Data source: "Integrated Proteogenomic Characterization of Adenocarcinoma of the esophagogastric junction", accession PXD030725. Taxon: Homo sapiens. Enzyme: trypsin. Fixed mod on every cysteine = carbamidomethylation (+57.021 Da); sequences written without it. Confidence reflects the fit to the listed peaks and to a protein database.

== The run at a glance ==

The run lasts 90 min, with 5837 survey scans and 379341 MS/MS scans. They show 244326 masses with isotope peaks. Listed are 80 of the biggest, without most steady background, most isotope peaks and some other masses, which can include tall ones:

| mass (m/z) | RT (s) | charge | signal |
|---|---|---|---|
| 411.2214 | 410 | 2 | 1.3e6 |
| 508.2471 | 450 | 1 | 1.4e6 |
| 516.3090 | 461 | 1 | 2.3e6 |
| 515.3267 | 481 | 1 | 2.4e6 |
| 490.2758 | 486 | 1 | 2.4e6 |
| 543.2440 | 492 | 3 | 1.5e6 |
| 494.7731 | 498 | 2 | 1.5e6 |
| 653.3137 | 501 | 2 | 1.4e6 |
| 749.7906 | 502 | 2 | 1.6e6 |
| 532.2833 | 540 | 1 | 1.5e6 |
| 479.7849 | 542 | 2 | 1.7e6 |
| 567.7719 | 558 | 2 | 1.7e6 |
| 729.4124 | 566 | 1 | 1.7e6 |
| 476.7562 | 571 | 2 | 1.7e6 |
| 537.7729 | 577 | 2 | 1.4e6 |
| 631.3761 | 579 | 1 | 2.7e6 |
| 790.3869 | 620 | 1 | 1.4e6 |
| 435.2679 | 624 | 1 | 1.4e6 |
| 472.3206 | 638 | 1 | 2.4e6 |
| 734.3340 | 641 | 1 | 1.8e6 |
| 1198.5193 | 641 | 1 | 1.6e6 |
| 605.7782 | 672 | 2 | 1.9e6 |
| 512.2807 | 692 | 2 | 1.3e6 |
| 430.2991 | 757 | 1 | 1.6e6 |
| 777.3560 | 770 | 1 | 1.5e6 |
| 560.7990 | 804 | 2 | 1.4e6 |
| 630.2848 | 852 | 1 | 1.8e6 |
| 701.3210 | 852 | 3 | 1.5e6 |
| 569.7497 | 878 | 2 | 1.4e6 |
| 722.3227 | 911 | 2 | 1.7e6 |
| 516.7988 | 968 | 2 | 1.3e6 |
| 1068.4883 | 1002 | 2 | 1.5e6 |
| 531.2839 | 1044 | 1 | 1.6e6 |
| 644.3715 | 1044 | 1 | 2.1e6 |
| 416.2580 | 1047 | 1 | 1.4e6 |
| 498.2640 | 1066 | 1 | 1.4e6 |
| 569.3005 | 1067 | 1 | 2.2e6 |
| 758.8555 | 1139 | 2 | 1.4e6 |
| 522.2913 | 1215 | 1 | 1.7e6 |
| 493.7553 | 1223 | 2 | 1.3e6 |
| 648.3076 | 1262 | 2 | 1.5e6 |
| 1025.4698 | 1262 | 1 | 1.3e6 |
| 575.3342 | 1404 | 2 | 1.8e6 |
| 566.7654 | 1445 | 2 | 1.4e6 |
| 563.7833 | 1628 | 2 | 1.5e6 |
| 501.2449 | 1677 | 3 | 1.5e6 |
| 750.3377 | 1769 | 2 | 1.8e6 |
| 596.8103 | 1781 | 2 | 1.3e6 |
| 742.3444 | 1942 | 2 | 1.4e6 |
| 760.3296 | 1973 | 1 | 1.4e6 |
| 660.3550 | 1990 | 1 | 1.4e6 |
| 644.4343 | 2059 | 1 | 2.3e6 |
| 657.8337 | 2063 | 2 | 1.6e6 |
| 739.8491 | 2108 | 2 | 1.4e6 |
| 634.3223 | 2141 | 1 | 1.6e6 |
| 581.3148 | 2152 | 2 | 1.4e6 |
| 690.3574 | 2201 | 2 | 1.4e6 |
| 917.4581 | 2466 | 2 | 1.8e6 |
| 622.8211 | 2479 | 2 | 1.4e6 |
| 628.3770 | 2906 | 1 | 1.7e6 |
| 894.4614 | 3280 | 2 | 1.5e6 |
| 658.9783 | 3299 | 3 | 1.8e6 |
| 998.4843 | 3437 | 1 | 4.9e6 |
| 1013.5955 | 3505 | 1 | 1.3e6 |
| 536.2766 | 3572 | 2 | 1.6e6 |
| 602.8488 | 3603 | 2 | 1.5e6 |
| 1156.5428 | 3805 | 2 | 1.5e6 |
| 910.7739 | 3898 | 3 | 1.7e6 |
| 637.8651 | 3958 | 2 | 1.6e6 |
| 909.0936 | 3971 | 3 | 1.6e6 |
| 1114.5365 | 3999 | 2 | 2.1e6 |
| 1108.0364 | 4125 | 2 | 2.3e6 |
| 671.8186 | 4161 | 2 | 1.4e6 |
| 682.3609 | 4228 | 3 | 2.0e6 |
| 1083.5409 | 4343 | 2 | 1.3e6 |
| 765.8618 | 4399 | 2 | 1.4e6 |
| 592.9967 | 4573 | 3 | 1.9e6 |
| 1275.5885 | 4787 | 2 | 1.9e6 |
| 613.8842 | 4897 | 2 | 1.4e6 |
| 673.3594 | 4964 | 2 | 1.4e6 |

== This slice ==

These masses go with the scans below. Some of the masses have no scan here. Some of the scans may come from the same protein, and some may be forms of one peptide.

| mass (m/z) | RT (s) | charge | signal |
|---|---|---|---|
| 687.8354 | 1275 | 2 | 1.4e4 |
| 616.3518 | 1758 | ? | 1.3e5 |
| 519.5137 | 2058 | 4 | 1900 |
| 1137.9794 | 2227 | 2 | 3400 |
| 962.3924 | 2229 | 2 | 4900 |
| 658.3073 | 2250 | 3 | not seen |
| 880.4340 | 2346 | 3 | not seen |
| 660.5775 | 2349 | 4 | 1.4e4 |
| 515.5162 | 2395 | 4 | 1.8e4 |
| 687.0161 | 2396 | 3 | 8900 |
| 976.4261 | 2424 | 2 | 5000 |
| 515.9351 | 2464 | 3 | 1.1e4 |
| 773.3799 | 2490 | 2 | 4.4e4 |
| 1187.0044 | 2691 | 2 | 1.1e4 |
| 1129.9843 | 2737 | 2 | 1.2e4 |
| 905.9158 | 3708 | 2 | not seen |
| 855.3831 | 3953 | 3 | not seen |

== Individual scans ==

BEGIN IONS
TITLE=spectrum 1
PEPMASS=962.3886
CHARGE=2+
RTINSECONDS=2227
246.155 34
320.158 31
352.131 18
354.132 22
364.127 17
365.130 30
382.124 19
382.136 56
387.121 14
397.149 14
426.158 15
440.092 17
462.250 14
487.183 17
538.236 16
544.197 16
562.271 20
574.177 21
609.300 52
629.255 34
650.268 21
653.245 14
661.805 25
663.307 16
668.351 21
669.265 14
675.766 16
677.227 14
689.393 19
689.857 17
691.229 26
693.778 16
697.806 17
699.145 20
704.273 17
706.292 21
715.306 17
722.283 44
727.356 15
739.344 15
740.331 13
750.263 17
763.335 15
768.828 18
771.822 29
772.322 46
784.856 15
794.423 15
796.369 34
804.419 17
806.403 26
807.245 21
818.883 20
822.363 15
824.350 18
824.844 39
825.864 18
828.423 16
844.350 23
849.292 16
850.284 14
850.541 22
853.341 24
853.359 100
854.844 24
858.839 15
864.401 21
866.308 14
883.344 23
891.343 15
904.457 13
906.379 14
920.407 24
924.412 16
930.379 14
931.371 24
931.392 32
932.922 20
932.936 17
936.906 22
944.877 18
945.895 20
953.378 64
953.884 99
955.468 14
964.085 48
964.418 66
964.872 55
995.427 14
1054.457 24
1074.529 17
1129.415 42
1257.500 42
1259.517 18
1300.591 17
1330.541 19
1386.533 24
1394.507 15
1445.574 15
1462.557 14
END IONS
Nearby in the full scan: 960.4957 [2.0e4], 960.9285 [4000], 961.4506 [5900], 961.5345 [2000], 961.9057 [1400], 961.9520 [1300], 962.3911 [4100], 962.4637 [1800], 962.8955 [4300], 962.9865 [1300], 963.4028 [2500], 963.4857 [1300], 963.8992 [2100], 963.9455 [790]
Annotation: -
First choice: no reliable match

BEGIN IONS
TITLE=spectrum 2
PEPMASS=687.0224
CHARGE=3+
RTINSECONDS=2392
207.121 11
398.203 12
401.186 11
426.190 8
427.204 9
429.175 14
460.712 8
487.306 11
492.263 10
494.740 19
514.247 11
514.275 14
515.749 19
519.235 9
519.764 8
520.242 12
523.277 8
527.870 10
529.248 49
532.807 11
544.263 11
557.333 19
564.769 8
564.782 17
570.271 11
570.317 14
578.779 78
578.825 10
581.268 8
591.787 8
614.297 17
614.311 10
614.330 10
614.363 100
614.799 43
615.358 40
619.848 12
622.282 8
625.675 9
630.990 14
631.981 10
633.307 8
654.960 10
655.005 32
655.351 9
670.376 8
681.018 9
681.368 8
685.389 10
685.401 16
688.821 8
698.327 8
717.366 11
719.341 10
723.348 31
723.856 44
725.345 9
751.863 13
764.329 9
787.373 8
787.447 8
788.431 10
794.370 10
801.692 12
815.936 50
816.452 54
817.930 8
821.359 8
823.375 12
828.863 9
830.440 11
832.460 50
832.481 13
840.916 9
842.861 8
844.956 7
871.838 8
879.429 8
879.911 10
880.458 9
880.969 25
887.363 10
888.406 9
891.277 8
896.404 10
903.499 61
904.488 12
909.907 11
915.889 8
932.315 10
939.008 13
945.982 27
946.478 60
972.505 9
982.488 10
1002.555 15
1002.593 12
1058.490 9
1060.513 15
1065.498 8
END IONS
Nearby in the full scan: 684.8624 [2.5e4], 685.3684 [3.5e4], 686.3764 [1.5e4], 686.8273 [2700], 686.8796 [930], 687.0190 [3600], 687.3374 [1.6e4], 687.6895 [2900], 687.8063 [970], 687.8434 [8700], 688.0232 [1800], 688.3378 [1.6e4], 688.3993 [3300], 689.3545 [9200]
Annotation: 557.333 -> y5, 614.363 -> y6 +G, 685.401 -> y7 +A, 832.460 -> y8 +F, 903.499 -> y9 +A, 1002.555 -> y10 +V, 570.317 -> y11²⁺ +H, 619.848 -> y12²⁺ +V, 670.376 -> y13²⁺ +T, 787.447 -> y15²⁺ +PH, 815.936 -> y16²⁺ +G, 880.458 -> y17²⁺ +E, 945.982 -> y18²⁺ +M, 630.990 -> y18³⁺, 429.175 -> b4, 821.359 -> b8, 460.712 -> b9²⁺ +V, 529.248 -> b10²⁺ +H, 578.779 -> b11²⁺ +V, 614.297 -> b12²⁺ +A, 723.348 -> b14²⁺ +FA, 751.863 -> b15²⁺ +G, 787.373 -> b16²⁺ +A, 972.505 -> y19-H2O²⁺, 520.242 -> b10-H2O²⁺, 681.018 -> precursor-H2O³⁺, 723.856 -> b14²⁺ iso1, 946.478 -> y18²⁺ iso1
First choice: PAMEGPHTVHVAFAGAPITR
Certainty: very strong
Other candidates: none
From: Filamin-C (FLNC, Q14315)

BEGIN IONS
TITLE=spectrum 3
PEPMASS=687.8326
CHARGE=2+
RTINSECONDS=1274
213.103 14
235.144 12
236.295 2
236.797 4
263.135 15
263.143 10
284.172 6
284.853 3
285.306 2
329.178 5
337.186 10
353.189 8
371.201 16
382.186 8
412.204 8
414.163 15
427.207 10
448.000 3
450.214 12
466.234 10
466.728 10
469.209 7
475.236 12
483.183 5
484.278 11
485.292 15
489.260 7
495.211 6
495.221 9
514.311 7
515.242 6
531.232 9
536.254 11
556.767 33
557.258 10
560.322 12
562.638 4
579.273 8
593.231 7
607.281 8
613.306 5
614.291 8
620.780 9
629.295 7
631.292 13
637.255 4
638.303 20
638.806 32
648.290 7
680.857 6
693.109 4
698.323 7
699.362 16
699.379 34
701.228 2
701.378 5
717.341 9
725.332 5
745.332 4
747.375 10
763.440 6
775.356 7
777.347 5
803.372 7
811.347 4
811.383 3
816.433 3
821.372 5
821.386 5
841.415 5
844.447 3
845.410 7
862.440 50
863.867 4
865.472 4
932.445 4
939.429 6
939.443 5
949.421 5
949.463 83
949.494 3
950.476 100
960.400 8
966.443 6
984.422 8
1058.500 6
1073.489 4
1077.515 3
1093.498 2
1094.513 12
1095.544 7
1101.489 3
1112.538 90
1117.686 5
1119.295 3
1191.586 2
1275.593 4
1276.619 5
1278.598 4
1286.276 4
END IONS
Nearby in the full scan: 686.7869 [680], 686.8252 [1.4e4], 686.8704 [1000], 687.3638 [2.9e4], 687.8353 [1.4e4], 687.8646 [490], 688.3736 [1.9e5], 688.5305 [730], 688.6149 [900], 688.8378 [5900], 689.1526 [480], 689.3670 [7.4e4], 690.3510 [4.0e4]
Annotation: 284.172 -> y2 +HK, 371.201 -> y3 +S, 484.278 -> y4 +I, 699.379 -> y6 +SQ, 862.440 -> y7 +Y, 949.463 -> y8 +S, 475.236 -> y8²⁺, 1112.538 -> y9 +Y, 556.767 -> y9²⁺, 1275.593 -> y10 +Y, 638.303 -> y10²⁺, 263.135 -> b2 +VY, 353.189 -> y3-H2O, 844.447 -> y7-H2O, 845.410 -> y7-NH3, 932.445 -> y8-NH3, 466.234 -> y8-H2O²⁺, 466.728 -> y8-NH3²⁺, 1094.513 -> y9-H2O, 629.295 -> y10-H2O²⁺, 495.221 -> b4-H2O, 745.332 -> b6-H2O, 1073.489 -> b9-H2O, 235.144 -> a2, 329.178 -> internal SQI, 414.163 -> internal YYS
First choice: VYYSYSQISHK
Certainty: very strong
Other candidates: none
From: Tuftelin-interacting protein 11 (TFIP11, Q9UBB9)

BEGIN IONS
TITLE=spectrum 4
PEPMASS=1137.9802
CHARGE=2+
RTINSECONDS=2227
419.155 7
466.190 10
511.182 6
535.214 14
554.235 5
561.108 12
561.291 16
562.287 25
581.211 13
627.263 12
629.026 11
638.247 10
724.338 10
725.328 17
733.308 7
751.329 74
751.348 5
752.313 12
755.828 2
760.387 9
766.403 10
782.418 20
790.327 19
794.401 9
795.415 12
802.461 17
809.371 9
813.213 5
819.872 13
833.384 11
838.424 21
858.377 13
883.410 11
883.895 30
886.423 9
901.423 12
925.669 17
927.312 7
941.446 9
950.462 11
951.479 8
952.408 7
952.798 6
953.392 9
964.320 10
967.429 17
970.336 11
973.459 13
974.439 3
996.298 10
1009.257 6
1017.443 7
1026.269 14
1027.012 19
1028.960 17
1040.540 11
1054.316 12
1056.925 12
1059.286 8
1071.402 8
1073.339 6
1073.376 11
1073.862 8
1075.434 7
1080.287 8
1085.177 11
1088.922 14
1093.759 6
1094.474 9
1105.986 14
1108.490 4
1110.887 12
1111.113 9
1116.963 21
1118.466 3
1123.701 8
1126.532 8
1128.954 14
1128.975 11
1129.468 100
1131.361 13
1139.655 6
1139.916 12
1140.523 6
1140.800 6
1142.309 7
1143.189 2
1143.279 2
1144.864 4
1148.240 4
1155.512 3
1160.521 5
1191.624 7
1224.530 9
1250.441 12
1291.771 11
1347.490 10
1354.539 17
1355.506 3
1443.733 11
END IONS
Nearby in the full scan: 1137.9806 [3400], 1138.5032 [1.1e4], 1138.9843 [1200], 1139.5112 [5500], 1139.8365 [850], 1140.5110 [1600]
Annotation: 561.291 -> y5, 952.408 -> y8 +DEM[Oxidation], 1354.539 -> y12, 883.410 -> y17²⁺, 1094.474 -> y21²⁺, 638.247 -> b7, 751.329 -> b8 +L, 1105.986 -> precursor-CH4SO²⁺, 1128.975 -> precursor-H2O²⁺, 1129.468 -> precursor-NH3²⁺
First choice: SGYSDAGLGLGDETDEM[Oxidation]PSTEK
Certainty: weak
Other candidates: none
From: Filamin-C (FLNC, Q14315), if the peptide is right

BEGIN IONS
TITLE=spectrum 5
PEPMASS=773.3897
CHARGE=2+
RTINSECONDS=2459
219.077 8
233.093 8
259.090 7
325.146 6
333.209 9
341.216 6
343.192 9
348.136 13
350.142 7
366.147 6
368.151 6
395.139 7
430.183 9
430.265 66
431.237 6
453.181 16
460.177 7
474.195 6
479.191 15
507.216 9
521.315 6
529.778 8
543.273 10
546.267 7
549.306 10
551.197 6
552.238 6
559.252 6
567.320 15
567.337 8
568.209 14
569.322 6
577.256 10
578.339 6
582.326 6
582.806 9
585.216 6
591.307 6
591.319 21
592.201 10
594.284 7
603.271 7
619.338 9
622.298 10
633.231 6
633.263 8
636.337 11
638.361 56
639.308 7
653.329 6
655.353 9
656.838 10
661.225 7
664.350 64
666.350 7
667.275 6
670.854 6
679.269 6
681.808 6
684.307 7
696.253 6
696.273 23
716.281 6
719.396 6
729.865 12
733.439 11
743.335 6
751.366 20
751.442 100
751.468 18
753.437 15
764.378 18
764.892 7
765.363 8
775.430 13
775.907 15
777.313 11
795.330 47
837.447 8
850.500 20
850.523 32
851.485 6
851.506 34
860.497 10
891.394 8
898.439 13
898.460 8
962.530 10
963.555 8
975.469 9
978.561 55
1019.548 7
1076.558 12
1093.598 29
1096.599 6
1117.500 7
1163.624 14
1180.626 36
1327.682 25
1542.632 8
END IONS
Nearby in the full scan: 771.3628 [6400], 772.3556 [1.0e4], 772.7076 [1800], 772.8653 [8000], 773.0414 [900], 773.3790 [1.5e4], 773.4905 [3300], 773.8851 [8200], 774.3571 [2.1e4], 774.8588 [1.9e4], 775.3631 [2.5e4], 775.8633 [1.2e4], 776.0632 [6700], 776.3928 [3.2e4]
Annotation: 333.209 -> y3 +SVK, 430.265 -> y4 +P, 567.320 -> y5 +H, 638.361 -> y6 +A, 751.442 -> y7 +L, 850.523 -> y8 +V, 978.561 -> y9 +Q, 1093.598 -> y10 +D, 1180.626 -> y11 +S, 1327.682 -> y12 +F, 664.350 -> y12²⁺, 729.865 -> y13²⁺ +M, 219.077 -> b2 +SM, 366.147 -> b3 +F, 453.181 -> b4 +S, 568.209 -> b5 +D, 696.273 -> b6 +Q, 795.330 -> b7 +V, 549.306 -> y5-H2O, 733.439 -> y7-H2O, 1076.558 -> y10-NH3, 1163.624 -> y11-NH3, 655.353 -> y12-H2O²⁺, 348.136 -> b3-H2O, 777.313 -> b7-H2O, 891.394 -> b8-NH3, 764.378 -> precursor-H2O²⁺, 764.892 -> precursor-NH3²⁺, 341.216 -> internal QVL
First choice: SMFSDQVLAHPSVK
Certainty: very strong
Other candidates: none
From: Tuftelin-interacting protein 11 (TFIP11, Q9UBB9)

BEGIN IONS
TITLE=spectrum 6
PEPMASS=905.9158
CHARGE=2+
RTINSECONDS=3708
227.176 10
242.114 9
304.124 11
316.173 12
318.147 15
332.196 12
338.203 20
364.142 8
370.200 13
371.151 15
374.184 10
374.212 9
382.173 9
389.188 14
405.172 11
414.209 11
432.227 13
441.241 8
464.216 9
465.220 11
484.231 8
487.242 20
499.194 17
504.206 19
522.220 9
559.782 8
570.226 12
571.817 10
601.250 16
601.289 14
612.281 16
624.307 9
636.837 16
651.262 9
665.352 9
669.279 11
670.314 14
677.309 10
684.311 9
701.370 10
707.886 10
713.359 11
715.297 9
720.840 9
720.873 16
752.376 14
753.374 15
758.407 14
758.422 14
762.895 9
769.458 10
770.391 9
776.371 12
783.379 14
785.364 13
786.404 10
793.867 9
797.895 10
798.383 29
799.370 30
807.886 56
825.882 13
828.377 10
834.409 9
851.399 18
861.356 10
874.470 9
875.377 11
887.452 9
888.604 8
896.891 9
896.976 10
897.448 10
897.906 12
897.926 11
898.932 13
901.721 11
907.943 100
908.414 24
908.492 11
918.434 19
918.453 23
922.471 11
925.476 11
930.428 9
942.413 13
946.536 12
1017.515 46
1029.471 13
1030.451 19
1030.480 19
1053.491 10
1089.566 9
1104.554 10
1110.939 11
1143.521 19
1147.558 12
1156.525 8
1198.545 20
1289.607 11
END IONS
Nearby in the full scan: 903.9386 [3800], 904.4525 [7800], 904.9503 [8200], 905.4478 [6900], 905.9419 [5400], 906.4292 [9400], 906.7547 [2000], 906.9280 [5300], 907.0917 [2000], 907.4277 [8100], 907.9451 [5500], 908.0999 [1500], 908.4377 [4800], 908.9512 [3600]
Annotation: 464.216 -> y4, 942.413 -> y8, 1029.471 -> y9 +S, 1289.607 -> y11 +FI, 522.220 -> b5, 669.279 -> b6 +F, 504.206 -> b5-H2O, 851.399 -> b8-H2O, 896.891 -> precursor-H2O²⁺
First choice: YAEGTFISDYSIAMDK
Certainty: strong
Other candidates: none
From: Gastric inhibitory polypeptide (GIP, P09681)

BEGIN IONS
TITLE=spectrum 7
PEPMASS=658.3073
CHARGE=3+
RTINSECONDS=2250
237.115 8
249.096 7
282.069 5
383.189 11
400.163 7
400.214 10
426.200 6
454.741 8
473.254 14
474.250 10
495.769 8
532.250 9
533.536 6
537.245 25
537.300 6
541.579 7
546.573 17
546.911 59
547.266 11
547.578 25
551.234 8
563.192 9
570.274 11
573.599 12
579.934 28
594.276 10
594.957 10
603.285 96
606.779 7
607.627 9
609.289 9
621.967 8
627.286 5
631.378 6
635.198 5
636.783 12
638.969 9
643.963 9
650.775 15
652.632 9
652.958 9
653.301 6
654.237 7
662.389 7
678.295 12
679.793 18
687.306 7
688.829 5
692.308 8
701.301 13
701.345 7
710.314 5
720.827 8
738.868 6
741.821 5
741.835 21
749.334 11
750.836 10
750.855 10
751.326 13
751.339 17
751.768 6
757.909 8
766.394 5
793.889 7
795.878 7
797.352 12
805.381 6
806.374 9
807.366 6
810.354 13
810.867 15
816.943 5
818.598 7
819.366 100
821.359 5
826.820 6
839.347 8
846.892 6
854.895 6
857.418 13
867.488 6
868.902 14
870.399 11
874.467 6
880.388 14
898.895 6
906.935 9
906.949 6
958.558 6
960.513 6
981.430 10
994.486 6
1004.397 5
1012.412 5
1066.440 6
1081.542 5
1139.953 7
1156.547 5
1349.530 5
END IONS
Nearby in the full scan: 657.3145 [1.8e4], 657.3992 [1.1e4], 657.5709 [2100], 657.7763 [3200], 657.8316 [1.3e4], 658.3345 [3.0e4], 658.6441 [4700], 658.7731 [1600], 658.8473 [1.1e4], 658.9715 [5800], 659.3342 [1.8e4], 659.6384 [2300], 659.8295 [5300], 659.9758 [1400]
Annotation: 473.254 -> y4, 547.266 -> y10²⁺, 906.949 -> y16²⁺, 678.295 -> b5, 749.334 -> b6 +A, 880.388 -> b7 +M, 1066.440 -> b9 +EG, 650.775 -> b11²⁺ +PH, 701.301 -> b12²⁺ +T, 750.836 -> b13²⁺ +V, 819.366 -> b14²⁺ +H, 868.902 -> b15²⁺ +V, 692.308 -> b12-H2O²⁺, 741.835 -> b13-H2O²⁺, 810.354 -> b14-H2O²⁺, 810.867 -> b14-NH3²⁺, 652.632 -> precursor-NH3³⁺, 751.339 -> b13²⁺ iso1
First choice: CTYRPAMEGPHTVHVAF
Certainty: very strong
Other candidates: none
From: Filamin-C (FLNC, Q14315)

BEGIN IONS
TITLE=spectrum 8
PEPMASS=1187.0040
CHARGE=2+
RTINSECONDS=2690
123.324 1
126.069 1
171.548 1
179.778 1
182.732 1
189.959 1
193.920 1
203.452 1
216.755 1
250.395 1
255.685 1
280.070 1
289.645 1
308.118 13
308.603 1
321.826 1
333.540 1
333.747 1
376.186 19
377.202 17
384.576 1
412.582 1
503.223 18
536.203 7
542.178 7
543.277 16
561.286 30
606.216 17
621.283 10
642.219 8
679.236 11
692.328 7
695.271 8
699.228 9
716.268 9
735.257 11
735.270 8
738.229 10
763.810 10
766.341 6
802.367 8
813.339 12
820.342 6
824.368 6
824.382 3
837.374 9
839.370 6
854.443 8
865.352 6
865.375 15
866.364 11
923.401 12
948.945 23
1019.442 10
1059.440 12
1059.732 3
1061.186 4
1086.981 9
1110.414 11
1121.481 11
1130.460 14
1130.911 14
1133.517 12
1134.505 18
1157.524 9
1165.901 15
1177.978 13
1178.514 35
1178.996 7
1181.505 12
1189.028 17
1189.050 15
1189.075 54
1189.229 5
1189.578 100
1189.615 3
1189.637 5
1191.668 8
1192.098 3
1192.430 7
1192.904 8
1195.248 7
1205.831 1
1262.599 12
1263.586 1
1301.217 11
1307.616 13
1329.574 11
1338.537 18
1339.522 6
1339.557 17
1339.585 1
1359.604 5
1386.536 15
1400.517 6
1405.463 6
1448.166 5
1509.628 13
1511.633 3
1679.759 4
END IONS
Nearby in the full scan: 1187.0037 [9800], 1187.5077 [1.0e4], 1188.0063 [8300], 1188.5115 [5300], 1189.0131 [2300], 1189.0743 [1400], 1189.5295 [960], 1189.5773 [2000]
Annotation: 377.202 -> y3 +TEK, 561.286 -> y5 +PS, 692.328 -> y6 +M, 1338.537 -> y12, 695.271 -> b7, 865.375 -> b9 +GL, 543.277 -> y5-H2O, 1019.442 -> y9-H2O, 802.367 -> y15-H2O²⁺, 1121.481 -> y22-NH3²⁺, 606.216 -> b6-H2O, 735.257 -> b8-NH3, 837.374 -> a9
First choice: NSGYSDAGLGLGDETDEMPSTEK
Certainty: moderate
Other candidates: none
From: Filamin-C (FLNC, Q14315), if the peptide is right

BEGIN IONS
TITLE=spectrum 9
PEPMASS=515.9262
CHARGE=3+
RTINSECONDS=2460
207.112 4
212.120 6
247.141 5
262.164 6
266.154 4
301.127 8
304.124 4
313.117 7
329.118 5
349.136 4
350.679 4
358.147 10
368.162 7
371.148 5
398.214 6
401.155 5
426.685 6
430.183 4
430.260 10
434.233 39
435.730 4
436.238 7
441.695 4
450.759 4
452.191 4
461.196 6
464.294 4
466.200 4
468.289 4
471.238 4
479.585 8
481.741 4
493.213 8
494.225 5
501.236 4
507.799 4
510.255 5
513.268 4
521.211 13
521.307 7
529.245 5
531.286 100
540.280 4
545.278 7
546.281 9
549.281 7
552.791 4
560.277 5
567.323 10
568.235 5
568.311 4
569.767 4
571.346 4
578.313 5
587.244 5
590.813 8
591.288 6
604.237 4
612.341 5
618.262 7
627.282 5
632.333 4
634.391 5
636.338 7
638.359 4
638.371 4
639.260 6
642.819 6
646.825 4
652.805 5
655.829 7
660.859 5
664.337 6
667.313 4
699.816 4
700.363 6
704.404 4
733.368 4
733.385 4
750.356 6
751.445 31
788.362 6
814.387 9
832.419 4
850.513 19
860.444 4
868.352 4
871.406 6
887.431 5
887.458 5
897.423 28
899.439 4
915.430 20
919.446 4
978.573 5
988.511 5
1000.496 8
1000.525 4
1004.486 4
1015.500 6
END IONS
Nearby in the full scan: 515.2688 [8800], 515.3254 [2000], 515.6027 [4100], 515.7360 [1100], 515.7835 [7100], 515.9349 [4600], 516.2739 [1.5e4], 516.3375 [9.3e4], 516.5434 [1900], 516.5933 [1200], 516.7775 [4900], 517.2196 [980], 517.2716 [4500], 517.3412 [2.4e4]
Same neutral mass as scan 5, in a different charge state and at about the same time. The peaks in common include that scan's y4, y5, y6, y7, y8 and y9.
Annotation: 430.260 -> y4, 567.323 -> y5 +H, 638.359 -> y6 +A, 751.445 -> y7 +L, 850.513 -> y8 +V, 978.573 -> y9 +Q, 590.813 -> y11²⁺ +SD, 510.255 -> precursor-NH3³⁺
First choice: SMFSDQVLAHPSVK
Certainty: strong
Other candidates: none
From: Tuftelin-interacting protein 11 (TFIP11, Q9UBB9)

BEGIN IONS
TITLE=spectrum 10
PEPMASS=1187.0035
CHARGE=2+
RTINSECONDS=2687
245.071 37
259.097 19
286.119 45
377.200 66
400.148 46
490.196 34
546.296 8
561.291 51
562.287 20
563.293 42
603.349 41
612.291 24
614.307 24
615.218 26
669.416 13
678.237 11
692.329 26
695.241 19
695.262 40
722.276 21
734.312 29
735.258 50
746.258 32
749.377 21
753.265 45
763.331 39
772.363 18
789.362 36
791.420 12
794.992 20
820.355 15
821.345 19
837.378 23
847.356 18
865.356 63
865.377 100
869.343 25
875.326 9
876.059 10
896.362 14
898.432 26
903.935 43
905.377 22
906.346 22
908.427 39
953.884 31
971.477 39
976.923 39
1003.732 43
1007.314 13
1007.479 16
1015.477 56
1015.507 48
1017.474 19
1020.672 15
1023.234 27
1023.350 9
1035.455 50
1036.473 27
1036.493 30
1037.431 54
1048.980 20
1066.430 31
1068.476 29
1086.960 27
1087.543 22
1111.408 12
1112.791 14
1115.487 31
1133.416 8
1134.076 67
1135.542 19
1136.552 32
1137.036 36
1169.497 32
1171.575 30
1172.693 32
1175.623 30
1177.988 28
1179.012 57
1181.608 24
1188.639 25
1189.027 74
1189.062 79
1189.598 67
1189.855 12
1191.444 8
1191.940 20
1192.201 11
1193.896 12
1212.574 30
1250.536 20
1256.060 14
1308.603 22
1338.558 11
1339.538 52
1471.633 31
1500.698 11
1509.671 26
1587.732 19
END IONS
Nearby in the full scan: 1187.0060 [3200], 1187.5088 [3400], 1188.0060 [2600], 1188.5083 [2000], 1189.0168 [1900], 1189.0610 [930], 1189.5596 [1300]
Annotation: 377.200 -> y3 +TEK, 561.291 -> y5 +PS, 692.329 -> y6 +M, 1037.431 -> y9 +TDE, 1338.558 -> y12 +GDE, 695.262 -> b7, 865.377 -> b9 +GL, 1035.455 -> b11 +GL, 678.237 -> b7-NH3, 735.258 -> b8-NH3, 847.356 -> b9-H2O, 905.377 -> b10-NH3, 1017.474 -> b11-H2O, 837.378 -> a9, 1007.479 -> a11, 1177.988 -> precursor-H2O²⁺
First choice: NSGYSDAGLGLGDETDEMPSTEK
Certainty: moderate
Other candidates: none
From: Filamin-C (FLNC, Q14315), if the peptide is right

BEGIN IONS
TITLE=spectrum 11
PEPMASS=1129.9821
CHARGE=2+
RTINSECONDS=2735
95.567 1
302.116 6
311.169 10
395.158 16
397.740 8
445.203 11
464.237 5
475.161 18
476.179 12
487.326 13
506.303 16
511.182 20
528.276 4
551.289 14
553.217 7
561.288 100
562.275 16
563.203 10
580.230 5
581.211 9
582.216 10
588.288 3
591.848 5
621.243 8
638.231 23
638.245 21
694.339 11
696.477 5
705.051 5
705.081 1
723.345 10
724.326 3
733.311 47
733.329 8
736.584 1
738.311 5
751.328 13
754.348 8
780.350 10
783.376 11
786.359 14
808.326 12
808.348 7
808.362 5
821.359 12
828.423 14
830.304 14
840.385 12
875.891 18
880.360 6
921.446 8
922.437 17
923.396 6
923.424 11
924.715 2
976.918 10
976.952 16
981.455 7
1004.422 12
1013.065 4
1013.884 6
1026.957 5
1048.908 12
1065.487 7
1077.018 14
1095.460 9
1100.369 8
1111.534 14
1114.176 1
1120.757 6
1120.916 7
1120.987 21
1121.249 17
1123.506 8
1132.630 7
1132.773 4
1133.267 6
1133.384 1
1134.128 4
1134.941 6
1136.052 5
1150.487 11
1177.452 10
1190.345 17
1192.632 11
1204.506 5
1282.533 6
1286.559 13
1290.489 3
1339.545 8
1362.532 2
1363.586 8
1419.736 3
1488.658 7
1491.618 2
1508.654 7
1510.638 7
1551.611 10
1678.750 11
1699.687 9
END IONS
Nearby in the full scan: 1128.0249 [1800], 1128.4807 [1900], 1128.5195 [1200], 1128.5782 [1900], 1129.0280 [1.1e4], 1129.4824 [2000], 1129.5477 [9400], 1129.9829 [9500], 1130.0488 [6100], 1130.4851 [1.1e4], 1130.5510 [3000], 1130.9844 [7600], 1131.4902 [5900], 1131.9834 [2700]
Annotation: 464.237 -> y4, 561.288 -> y5 +P, 1508.654 -> y14, 1678.750 -> y16 +GL, 395.158 -> b4, 638.245 -> b7 +DAG, 751.328 -> b8 +L, 808.348 -> b9 +G, 921.446 -> b10 +L, 1491.618 -> y14-NH3, 563.203 -> b6-H2O, 733.311 -> b8-H2O, 1204.506 -> b13-H2O, 780.350 -> a9, 1120.987 -> precursor-H2O²⁺
First choice: SGYSDAGLGLGDETDEMPSTEK
Certainty: strong
Other candidates: none
From: Filamin-C (FLNC, Q14315)

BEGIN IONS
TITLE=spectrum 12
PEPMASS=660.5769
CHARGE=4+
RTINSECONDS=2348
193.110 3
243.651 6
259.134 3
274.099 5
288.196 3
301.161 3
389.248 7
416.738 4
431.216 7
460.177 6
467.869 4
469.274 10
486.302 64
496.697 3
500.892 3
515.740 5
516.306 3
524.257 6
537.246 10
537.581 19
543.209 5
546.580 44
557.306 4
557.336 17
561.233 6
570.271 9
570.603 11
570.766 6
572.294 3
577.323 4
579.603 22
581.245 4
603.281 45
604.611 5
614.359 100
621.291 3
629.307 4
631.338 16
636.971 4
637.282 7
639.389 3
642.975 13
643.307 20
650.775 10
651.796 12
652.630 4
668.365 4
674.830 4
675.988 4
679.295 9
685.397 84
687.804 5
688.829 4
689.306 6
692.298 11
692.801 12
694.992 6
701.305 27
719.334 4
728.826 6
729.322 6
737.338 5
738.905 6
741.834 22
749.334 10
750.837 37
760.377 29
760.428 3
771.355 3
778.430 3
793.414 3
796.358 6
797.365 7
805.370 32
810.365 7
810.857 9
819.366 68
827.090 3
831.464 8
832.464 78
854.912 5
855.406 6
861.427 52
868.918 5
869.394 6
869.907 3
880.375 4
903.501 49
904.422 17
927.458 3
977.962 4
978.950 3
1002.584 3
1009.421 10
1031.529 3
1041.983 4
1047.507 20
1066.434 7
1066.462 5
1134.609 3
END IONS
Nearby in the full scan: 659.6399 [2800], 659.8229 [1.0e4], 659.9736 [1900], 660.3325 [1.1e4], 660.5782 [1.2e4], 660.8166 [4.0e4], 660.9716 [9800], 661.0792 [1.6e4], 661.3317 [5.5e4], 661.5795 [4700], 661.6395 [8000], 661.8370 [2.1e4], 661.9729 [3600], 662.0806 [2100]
Relative to scan 2, the neutral mass is about 580.23 Da heavier. Recurring here: scan 2's y5, y6, y7, y8 and y9. Shifted by that mass, divided by the ion's charge: that scan's b4 to 1009.421 (b8 here), b9²⁺ to 750.837 (b13²⁺ here), b10²⁺ to 819.366 (b14²⁺ here), b12²⁺ to 904.422 (b16²⁺ here), b15²⁺ to 1041.983 (b19²⁺ here).
Annotation: 389.248 -> y3 +ITR, 486.302 -> y4 +P, 243.651 -> y4²⁺, 557.336 -> y5 +A, 614.359 -> y6 +G, 685.397 -> y7 +A, 832.464 -> y8 +F, 416.738 -> y8²⁺, 903.501 -> y9 +A, 1002.584 -> y10 +V, 738.905 -> y14²⁺, 793.414 -> y22³⁺, 827.090 -> y23³⁺ +T, 581.245 -> b4, 749.334 -> b6 +PA, 880.375 -> b7 +M, 1009.421 -> b8 +E, 1066.434 -> b9 +G, 650.775 -> b11²⁺ +PH, 701.305 -> b12²⁺ +T, 467.869 -> b12³⁺, 750.837 -> b13²⁺ +V, 500.892 -> b13³⁺, 819.366 -> b14²⁺ +H, 546.580 -> b14³⁺, 579.603 -> b15³⁺ +V, 904.422 -> b16²⁺ +A, 603.281 -> b16³⁺, 977.962 -> b17²⁺ +F, 675.988 -> b18³⁺ +A, 1041.983 -> b19²⁺ +G, 694.992 -> b19³⁺, 469.274 -> y4-NH3, 668.365 -> y7-NH3, 778.430 -> y15-H2O²⁺, 496.697 -> b8-NH3²⁺, 692.298 -> b12-H2O²⁺, 692.801 -> b12-NH3²⁺, 741.834 -> b13-H2O²⁺, 810.365 -> b14-H2O²⁺, 810.857 -> b14-NH3²⁺, 572.294 -> internal PHTVH
First choice: CTYRPAMEGPHTVHVAFAGAPITR
Certainty: very strong
Other candidates: none
From: Filamin-C (FLNC, Q14315)
Apparently also in the isolation window: SGEWTEDEVLR [z=2] - 631.338 -> y5, 760.377 -> y6, 861.427 -> y7, 1047.507 -> y8

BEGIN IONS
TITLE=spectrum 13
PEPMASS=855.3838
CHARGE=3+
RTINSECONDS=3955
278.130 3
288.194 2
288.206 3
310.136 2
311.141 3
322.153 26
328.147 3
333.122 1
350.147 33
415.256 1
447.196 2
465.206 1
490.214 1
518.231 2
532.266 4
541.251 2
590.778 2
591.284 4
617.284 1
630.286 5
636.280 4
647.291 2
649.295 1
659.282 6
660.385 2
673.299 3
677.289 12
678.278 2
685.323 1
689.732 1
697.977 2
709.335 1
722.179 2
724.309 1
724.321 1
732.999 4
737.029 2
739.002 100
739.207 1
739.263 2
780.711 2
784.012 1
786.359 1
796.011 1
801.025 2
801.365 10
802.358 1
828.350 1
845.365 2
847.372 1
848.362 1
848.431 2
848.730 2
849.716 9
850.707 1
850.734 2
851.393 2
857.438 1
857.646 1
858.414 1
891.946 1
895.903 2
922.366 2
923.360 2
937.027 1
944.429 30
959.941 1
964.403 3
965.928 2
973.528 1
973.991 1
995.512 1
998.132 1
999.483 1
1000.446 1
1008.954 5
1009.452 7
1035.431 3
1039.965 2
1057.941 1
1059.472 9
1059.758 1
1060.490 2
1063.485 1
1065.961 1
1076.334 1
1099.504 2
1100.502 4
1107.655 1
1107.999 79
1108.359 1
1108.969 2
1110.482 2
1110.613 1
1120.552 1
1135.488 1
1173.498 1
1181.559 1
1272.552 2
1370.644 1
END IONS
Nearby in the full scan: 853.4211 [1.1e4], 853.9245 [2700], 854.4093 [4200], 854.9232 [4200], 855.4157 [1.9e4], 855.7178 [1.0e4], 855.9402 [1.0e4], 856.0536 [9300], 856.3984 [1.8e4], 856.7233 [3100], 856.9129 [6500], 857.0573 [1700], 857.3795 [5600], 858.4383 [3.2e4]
Annotation: 288.206 -> y2 +IR, 532.266 -> y4 +ED, 647.291 -> y5 +D, 922.366 -> y7 +CD, 1035.431 -> y8 +I, 518.231 -> y8²⁺, 636.280 -> y10²⁺ +HV, 1370.644 -> y11 +V, 895.903 -> y15²⁺, 944.429 -> y16²⁺ +P, 1008.954 -> y17²⁺ +E, 1059.472 -> y18²⁺ +T, 1107.999 -> y19²⁺ +P, 739.002 -> y19³⁺, 801.025 -> y20³⁺ +W, 350.147 -> b2 +YW, 447.196 -> b3 +P, 677.289 -> b5 +TE, 1000.446 -> y17-NH3²⁺, 1099.504 -> y19-NH3²⁺, 659.282 -> b5-H2O, 322.153 -> a2, 649.295 -> a5, 849.716 -> precursor-NH3³⁺, 310.136 -> internal PTE-H2O, 328.147 -> internal PTE, 1009.452 -> y17²⁺ iso1
First choice: YWPTEPGEYAVHVICDDEDIR
Certainty: very strong
Other candidates: none
From: Filamin-C (FLNC, Q14315)

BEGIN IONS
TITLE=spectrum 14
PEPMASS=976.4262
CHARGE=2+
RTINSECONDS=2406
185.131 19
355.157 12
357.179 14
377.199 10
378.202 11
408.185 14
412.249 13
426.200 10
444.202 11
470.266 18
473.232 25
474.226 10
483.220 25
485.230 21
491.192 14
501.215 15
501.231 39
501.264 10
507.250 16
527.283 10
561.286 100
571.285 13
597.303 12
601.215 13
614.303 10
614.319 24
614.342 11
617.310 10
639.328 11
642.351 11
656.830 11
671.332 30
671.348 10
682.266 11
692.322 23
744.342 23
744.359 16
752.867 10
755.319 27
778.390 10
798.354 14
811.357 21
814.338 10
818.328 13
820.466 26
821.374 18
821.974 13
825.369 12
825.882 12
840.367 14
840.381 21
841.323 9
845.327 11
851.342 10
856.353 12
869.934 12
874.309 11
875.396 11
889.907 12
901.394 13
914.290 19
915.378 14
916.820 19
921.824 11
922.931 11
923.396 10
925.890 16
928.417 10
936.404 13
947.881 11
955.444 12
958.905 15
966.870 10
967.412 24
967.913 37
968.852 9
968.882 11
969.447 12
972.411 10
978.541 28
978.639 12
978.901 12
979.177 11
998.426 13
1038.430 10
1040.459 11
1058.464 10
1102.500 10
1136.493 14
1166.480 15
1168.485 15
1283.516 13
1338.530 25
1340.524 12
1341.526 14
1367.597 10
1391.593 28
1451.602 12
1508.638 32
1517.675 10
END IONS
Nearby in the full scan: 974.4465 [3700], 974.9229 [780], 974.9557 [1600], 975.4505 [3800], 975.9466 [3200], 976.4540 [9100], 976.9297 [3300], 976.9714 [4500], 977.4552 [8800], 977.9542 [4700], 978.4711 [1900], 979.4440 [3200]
Compared with scan 11, this peptide measures about 307.11 Da lighter. The peaks in common include that scan's y5 and y14. Moved by the same mass: scan 11's b9 to 501.231 (b6 here), b10 to 614.319 (b7 here).
Annotation: 377.199 -> y3 +TEK, 561.286 -> y5 +PS, 692.322 -> y6 +M, 821.374 -> y7 +E, 936.404 -> y8 +D, 1166.480 -> y10 +ET, 1338.530 -> y12 +GD, 1451.602 -> y13 +L, 1508.638 -> y14 +G, 811.357 -> y15²⁺ +L, 875.396 -> y17²⁺ +AG, 444.202 -> b5, 501.231 -> b6 +G, 614.319 -> b7 +L, 671.332 -> b8 +G, 426.200 -> b5-H2O, 483.220 -> b6-H2O, 998.426 -> b11-H2O, 473.232 -> a6, 967.412 -> precursor-H2O²⁺, 967.913 -> precursor-NH3²⁺
First choice: SDAGLGLGDETDEMPSTEK
Certainty: very strong
Other candidates: none
From: Filamin-C (FLNC, Q14315)

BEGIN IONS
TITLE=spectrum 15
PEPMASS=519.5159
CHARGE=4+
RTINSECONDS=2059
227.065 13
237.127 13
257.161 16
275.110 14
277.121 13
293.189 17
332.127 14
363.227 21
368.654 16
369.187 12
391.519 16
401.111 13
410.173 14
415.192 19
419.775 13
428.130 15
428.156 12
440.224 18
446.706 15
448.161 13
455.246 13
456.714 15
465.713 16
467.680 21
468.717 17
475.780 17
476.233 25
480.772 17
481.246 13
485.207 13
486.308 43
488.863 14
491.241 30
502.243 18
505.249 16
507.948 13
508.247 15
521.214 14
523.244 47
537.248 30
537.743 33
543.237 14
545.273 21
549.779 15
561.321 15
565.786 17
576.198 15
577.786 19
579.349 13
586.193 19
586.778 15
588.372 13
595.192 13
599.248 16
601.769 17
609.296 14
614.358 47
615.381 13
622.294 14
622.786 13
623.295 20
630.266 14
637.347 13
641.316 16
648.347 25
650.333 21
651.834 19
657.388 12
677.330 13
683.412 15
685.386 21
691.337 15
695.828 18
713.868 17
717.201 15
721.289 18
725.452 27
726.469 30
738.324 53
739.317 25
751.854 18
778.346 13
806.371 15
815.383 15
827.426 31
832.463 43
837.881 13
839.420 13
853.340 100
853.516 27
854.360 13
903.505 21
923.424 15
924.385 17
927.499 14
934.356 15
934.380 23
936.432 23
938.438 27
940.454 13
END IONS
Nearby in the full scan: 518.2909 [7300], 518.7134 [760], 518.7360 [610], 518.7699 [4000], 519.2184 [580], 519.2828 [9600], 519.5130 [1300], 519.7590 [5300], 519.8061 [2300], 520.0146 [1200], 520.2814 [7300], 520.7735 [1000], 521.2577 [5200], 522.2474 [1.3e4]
Relative to scan 2, the neutral mass is about 15.99 Da heavier. Recurring here: scan 2's y6, y7, y8 and y9. Shifted by that mass, divided by the ion's charge: that scan's b9²⁺ to 468.717, b10²⁺ to 537.248, b11²⁺ to 586.778, b12²⁺ to 622.294.
Annotation: 486.308 -> y4, 614.358 -> y6 +GA, 685.386 -> y7 +A, 832.463 -> y8 +F, 903.505 -> y9 +A, 599.248 -> b6, 368.654 -> b7²⁺ +H, 936.432 -> b9 +TV, 468.717 -> b9²⁺, 537.248 -> b10²⁺ +H, 586.778 -> b11²⁺ +V, 391.519 -> b11³⁺, 622.294 -> b12²⁺ +A, 695.828 -> b13²⁺ +F, 561.321 -> y11-H2O²⁺, 410.173 -> b8-H2O²⁺, 577.786 -> b11-H2O²⁺
First choice: PAM[Oxidation]EGPHTVHVAFAGAPITR
Certainty: moderate
Other candidates: P[Oxidation]AMEGPHTVHVAFAGAPITR (very weak); PAMEGP[Oxidation]HTVHVAFAGAPITR (very weak)
These differ only in where the modification sits.
From: Filamin-C (FLNC, Q14315)

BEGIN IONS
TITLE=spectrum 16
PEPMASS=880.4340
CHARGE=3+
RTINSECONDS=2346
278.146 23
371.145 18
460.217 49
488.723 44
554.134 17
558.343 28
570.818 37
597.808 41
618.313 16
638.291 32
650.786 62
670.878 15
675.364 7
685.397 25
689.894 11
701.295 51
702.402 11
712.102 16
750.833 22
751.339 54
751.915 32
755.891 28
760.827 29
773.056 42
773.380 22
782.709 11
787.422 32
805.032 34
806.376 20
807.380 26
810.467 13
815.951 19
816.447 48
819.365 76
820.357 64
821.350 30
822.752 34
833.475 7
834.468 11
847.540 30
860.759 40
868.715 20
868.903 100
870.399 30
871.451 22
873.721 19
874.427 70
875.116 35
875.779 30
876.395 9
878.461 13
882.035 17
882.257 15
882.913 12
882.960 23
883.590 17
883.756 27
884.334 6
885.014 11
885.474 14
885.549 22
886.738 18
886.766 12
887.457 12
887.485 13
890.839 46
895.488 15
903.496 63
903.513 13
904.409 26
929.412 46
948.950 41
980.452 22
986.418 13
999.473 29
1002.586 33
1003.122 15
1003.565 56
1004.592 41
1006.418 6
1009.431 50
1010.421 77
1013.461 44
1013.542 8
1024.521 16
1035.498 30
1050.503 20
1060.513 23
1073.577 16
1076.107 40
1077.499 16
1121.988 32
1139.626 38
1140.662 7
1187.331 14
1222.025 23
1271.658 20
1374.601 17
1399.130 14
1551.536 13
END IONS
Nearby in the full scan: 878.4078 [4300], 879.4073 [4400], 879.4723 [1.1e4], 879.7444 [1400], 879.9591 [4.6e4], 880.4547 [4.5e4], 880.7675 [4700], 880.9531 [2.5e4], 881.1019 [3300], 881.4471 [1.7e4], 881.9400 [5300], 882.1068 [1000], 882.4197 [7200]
The same neutral mass as scan 12, in a different charge state and at about the same time. Recurring here: scan 12's b11²⁺, b12²⁺, b13²⁺, b14²⁺, b16²⁺, y7, y9 and y10.
Annotation: 685.397 -> y7, 903.513 -> y9 +AF, 1002.586 -> y10 +V, 1139.626 -> y11 +H, 787.422 -> y15²⁺, 815.951 -> y16²⁺ +G, 1009.431 -> b8, 650.786 -> b11²⁺ +GPH, 701.295 -> b12²⁺ +T, 750.833 -> b13²⁺ +V, 819.365 -> b14²⁺ +H, 868.903 -> b15²⁺ +V, 904.409 -> b16²⁺ +A, 1013.461 -> b18²⁺ +FA, 1077.499 -> b20²⁺ +GA, 871.451 -> y17-H2O²⁺, 874.427 -> precursor-H2O³⁺
First choice: CTYRPAMEGPHTVHVAFAGAPITR
Certainty: strong
Other candidates: none
From: Filamin-C (FLNC, Q14315)

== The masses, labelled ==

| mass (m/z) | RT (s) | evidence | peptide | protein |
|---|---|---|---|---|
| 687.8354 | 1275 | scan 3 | VYYSYSQISHK | TFIP11 |
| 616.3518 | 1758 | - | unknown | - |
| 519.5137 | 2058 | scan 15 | PAM[Oxidation]EGPHTVHVAFAGAPITR (site uncertain) | FLNC |
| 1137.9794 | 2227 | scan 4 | SGYSDAGLGLGDETDEM[Oxidation]PSTEK (uncertain) | FLNC, if the peptide is right |
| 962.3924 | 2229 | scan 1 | unknown | - |
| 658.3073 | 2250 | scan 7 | CTYRPAMEGPHTVHVAF | FLNC |
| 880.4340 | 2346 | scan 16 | CTYRPAMEGPHTVHVAFAGAPITR | FLNC |
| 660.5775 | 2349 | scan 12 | CTYRPAMEGPHTVHVAFAGAPITR | FLNC |
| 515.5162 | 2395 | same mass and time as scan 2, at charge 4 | PAMEGPHTVHVAFAGAPITR | FLNC |
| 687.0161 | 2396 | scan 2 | PAMEGPHTVHVAFAGAPITR | FLNC |
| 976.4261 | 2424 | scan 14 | SDAGLGLGDETDEMPSTEK | FLNC |
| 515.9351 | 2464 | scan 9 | SMFSDQVLAHPSVK | TFIP11 |
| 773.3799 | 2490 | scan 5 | SMFSDQVLAHPSVK | TFIP11 |
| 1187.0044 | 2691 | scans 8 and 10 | NSGYSDAGLGLGDETDEMPSTEK (uncertain) | FLNC, if the peptide is right |
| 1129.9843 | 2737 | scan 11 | SGYSDAGLGLGDETDEMPSTEK | FLNC |
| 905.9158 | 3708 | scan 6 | YAEGTFISDYSIAMDK | GIP |
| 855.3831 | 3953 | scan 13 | YWPTEPGEYAVHVICDDEDIR | FLNC |

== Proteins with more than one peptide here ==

- Scans 2, 7, 11, 12, 13, 14, 15 and 16: 6 peptides of Filamin-C (FLNC, Q14315). These scans cover residues 5-26, 438-461 and 630-650 of its 2725 residues. Scans 4, 8 and 10 may belong here too.
- Scans 3, 5 and 9: 2 peptides of Tuftelin-interacting protein 11 (TFIP11, Q9UBB9). These scans cover residues 278-288 and 688-701 of its 837 residues.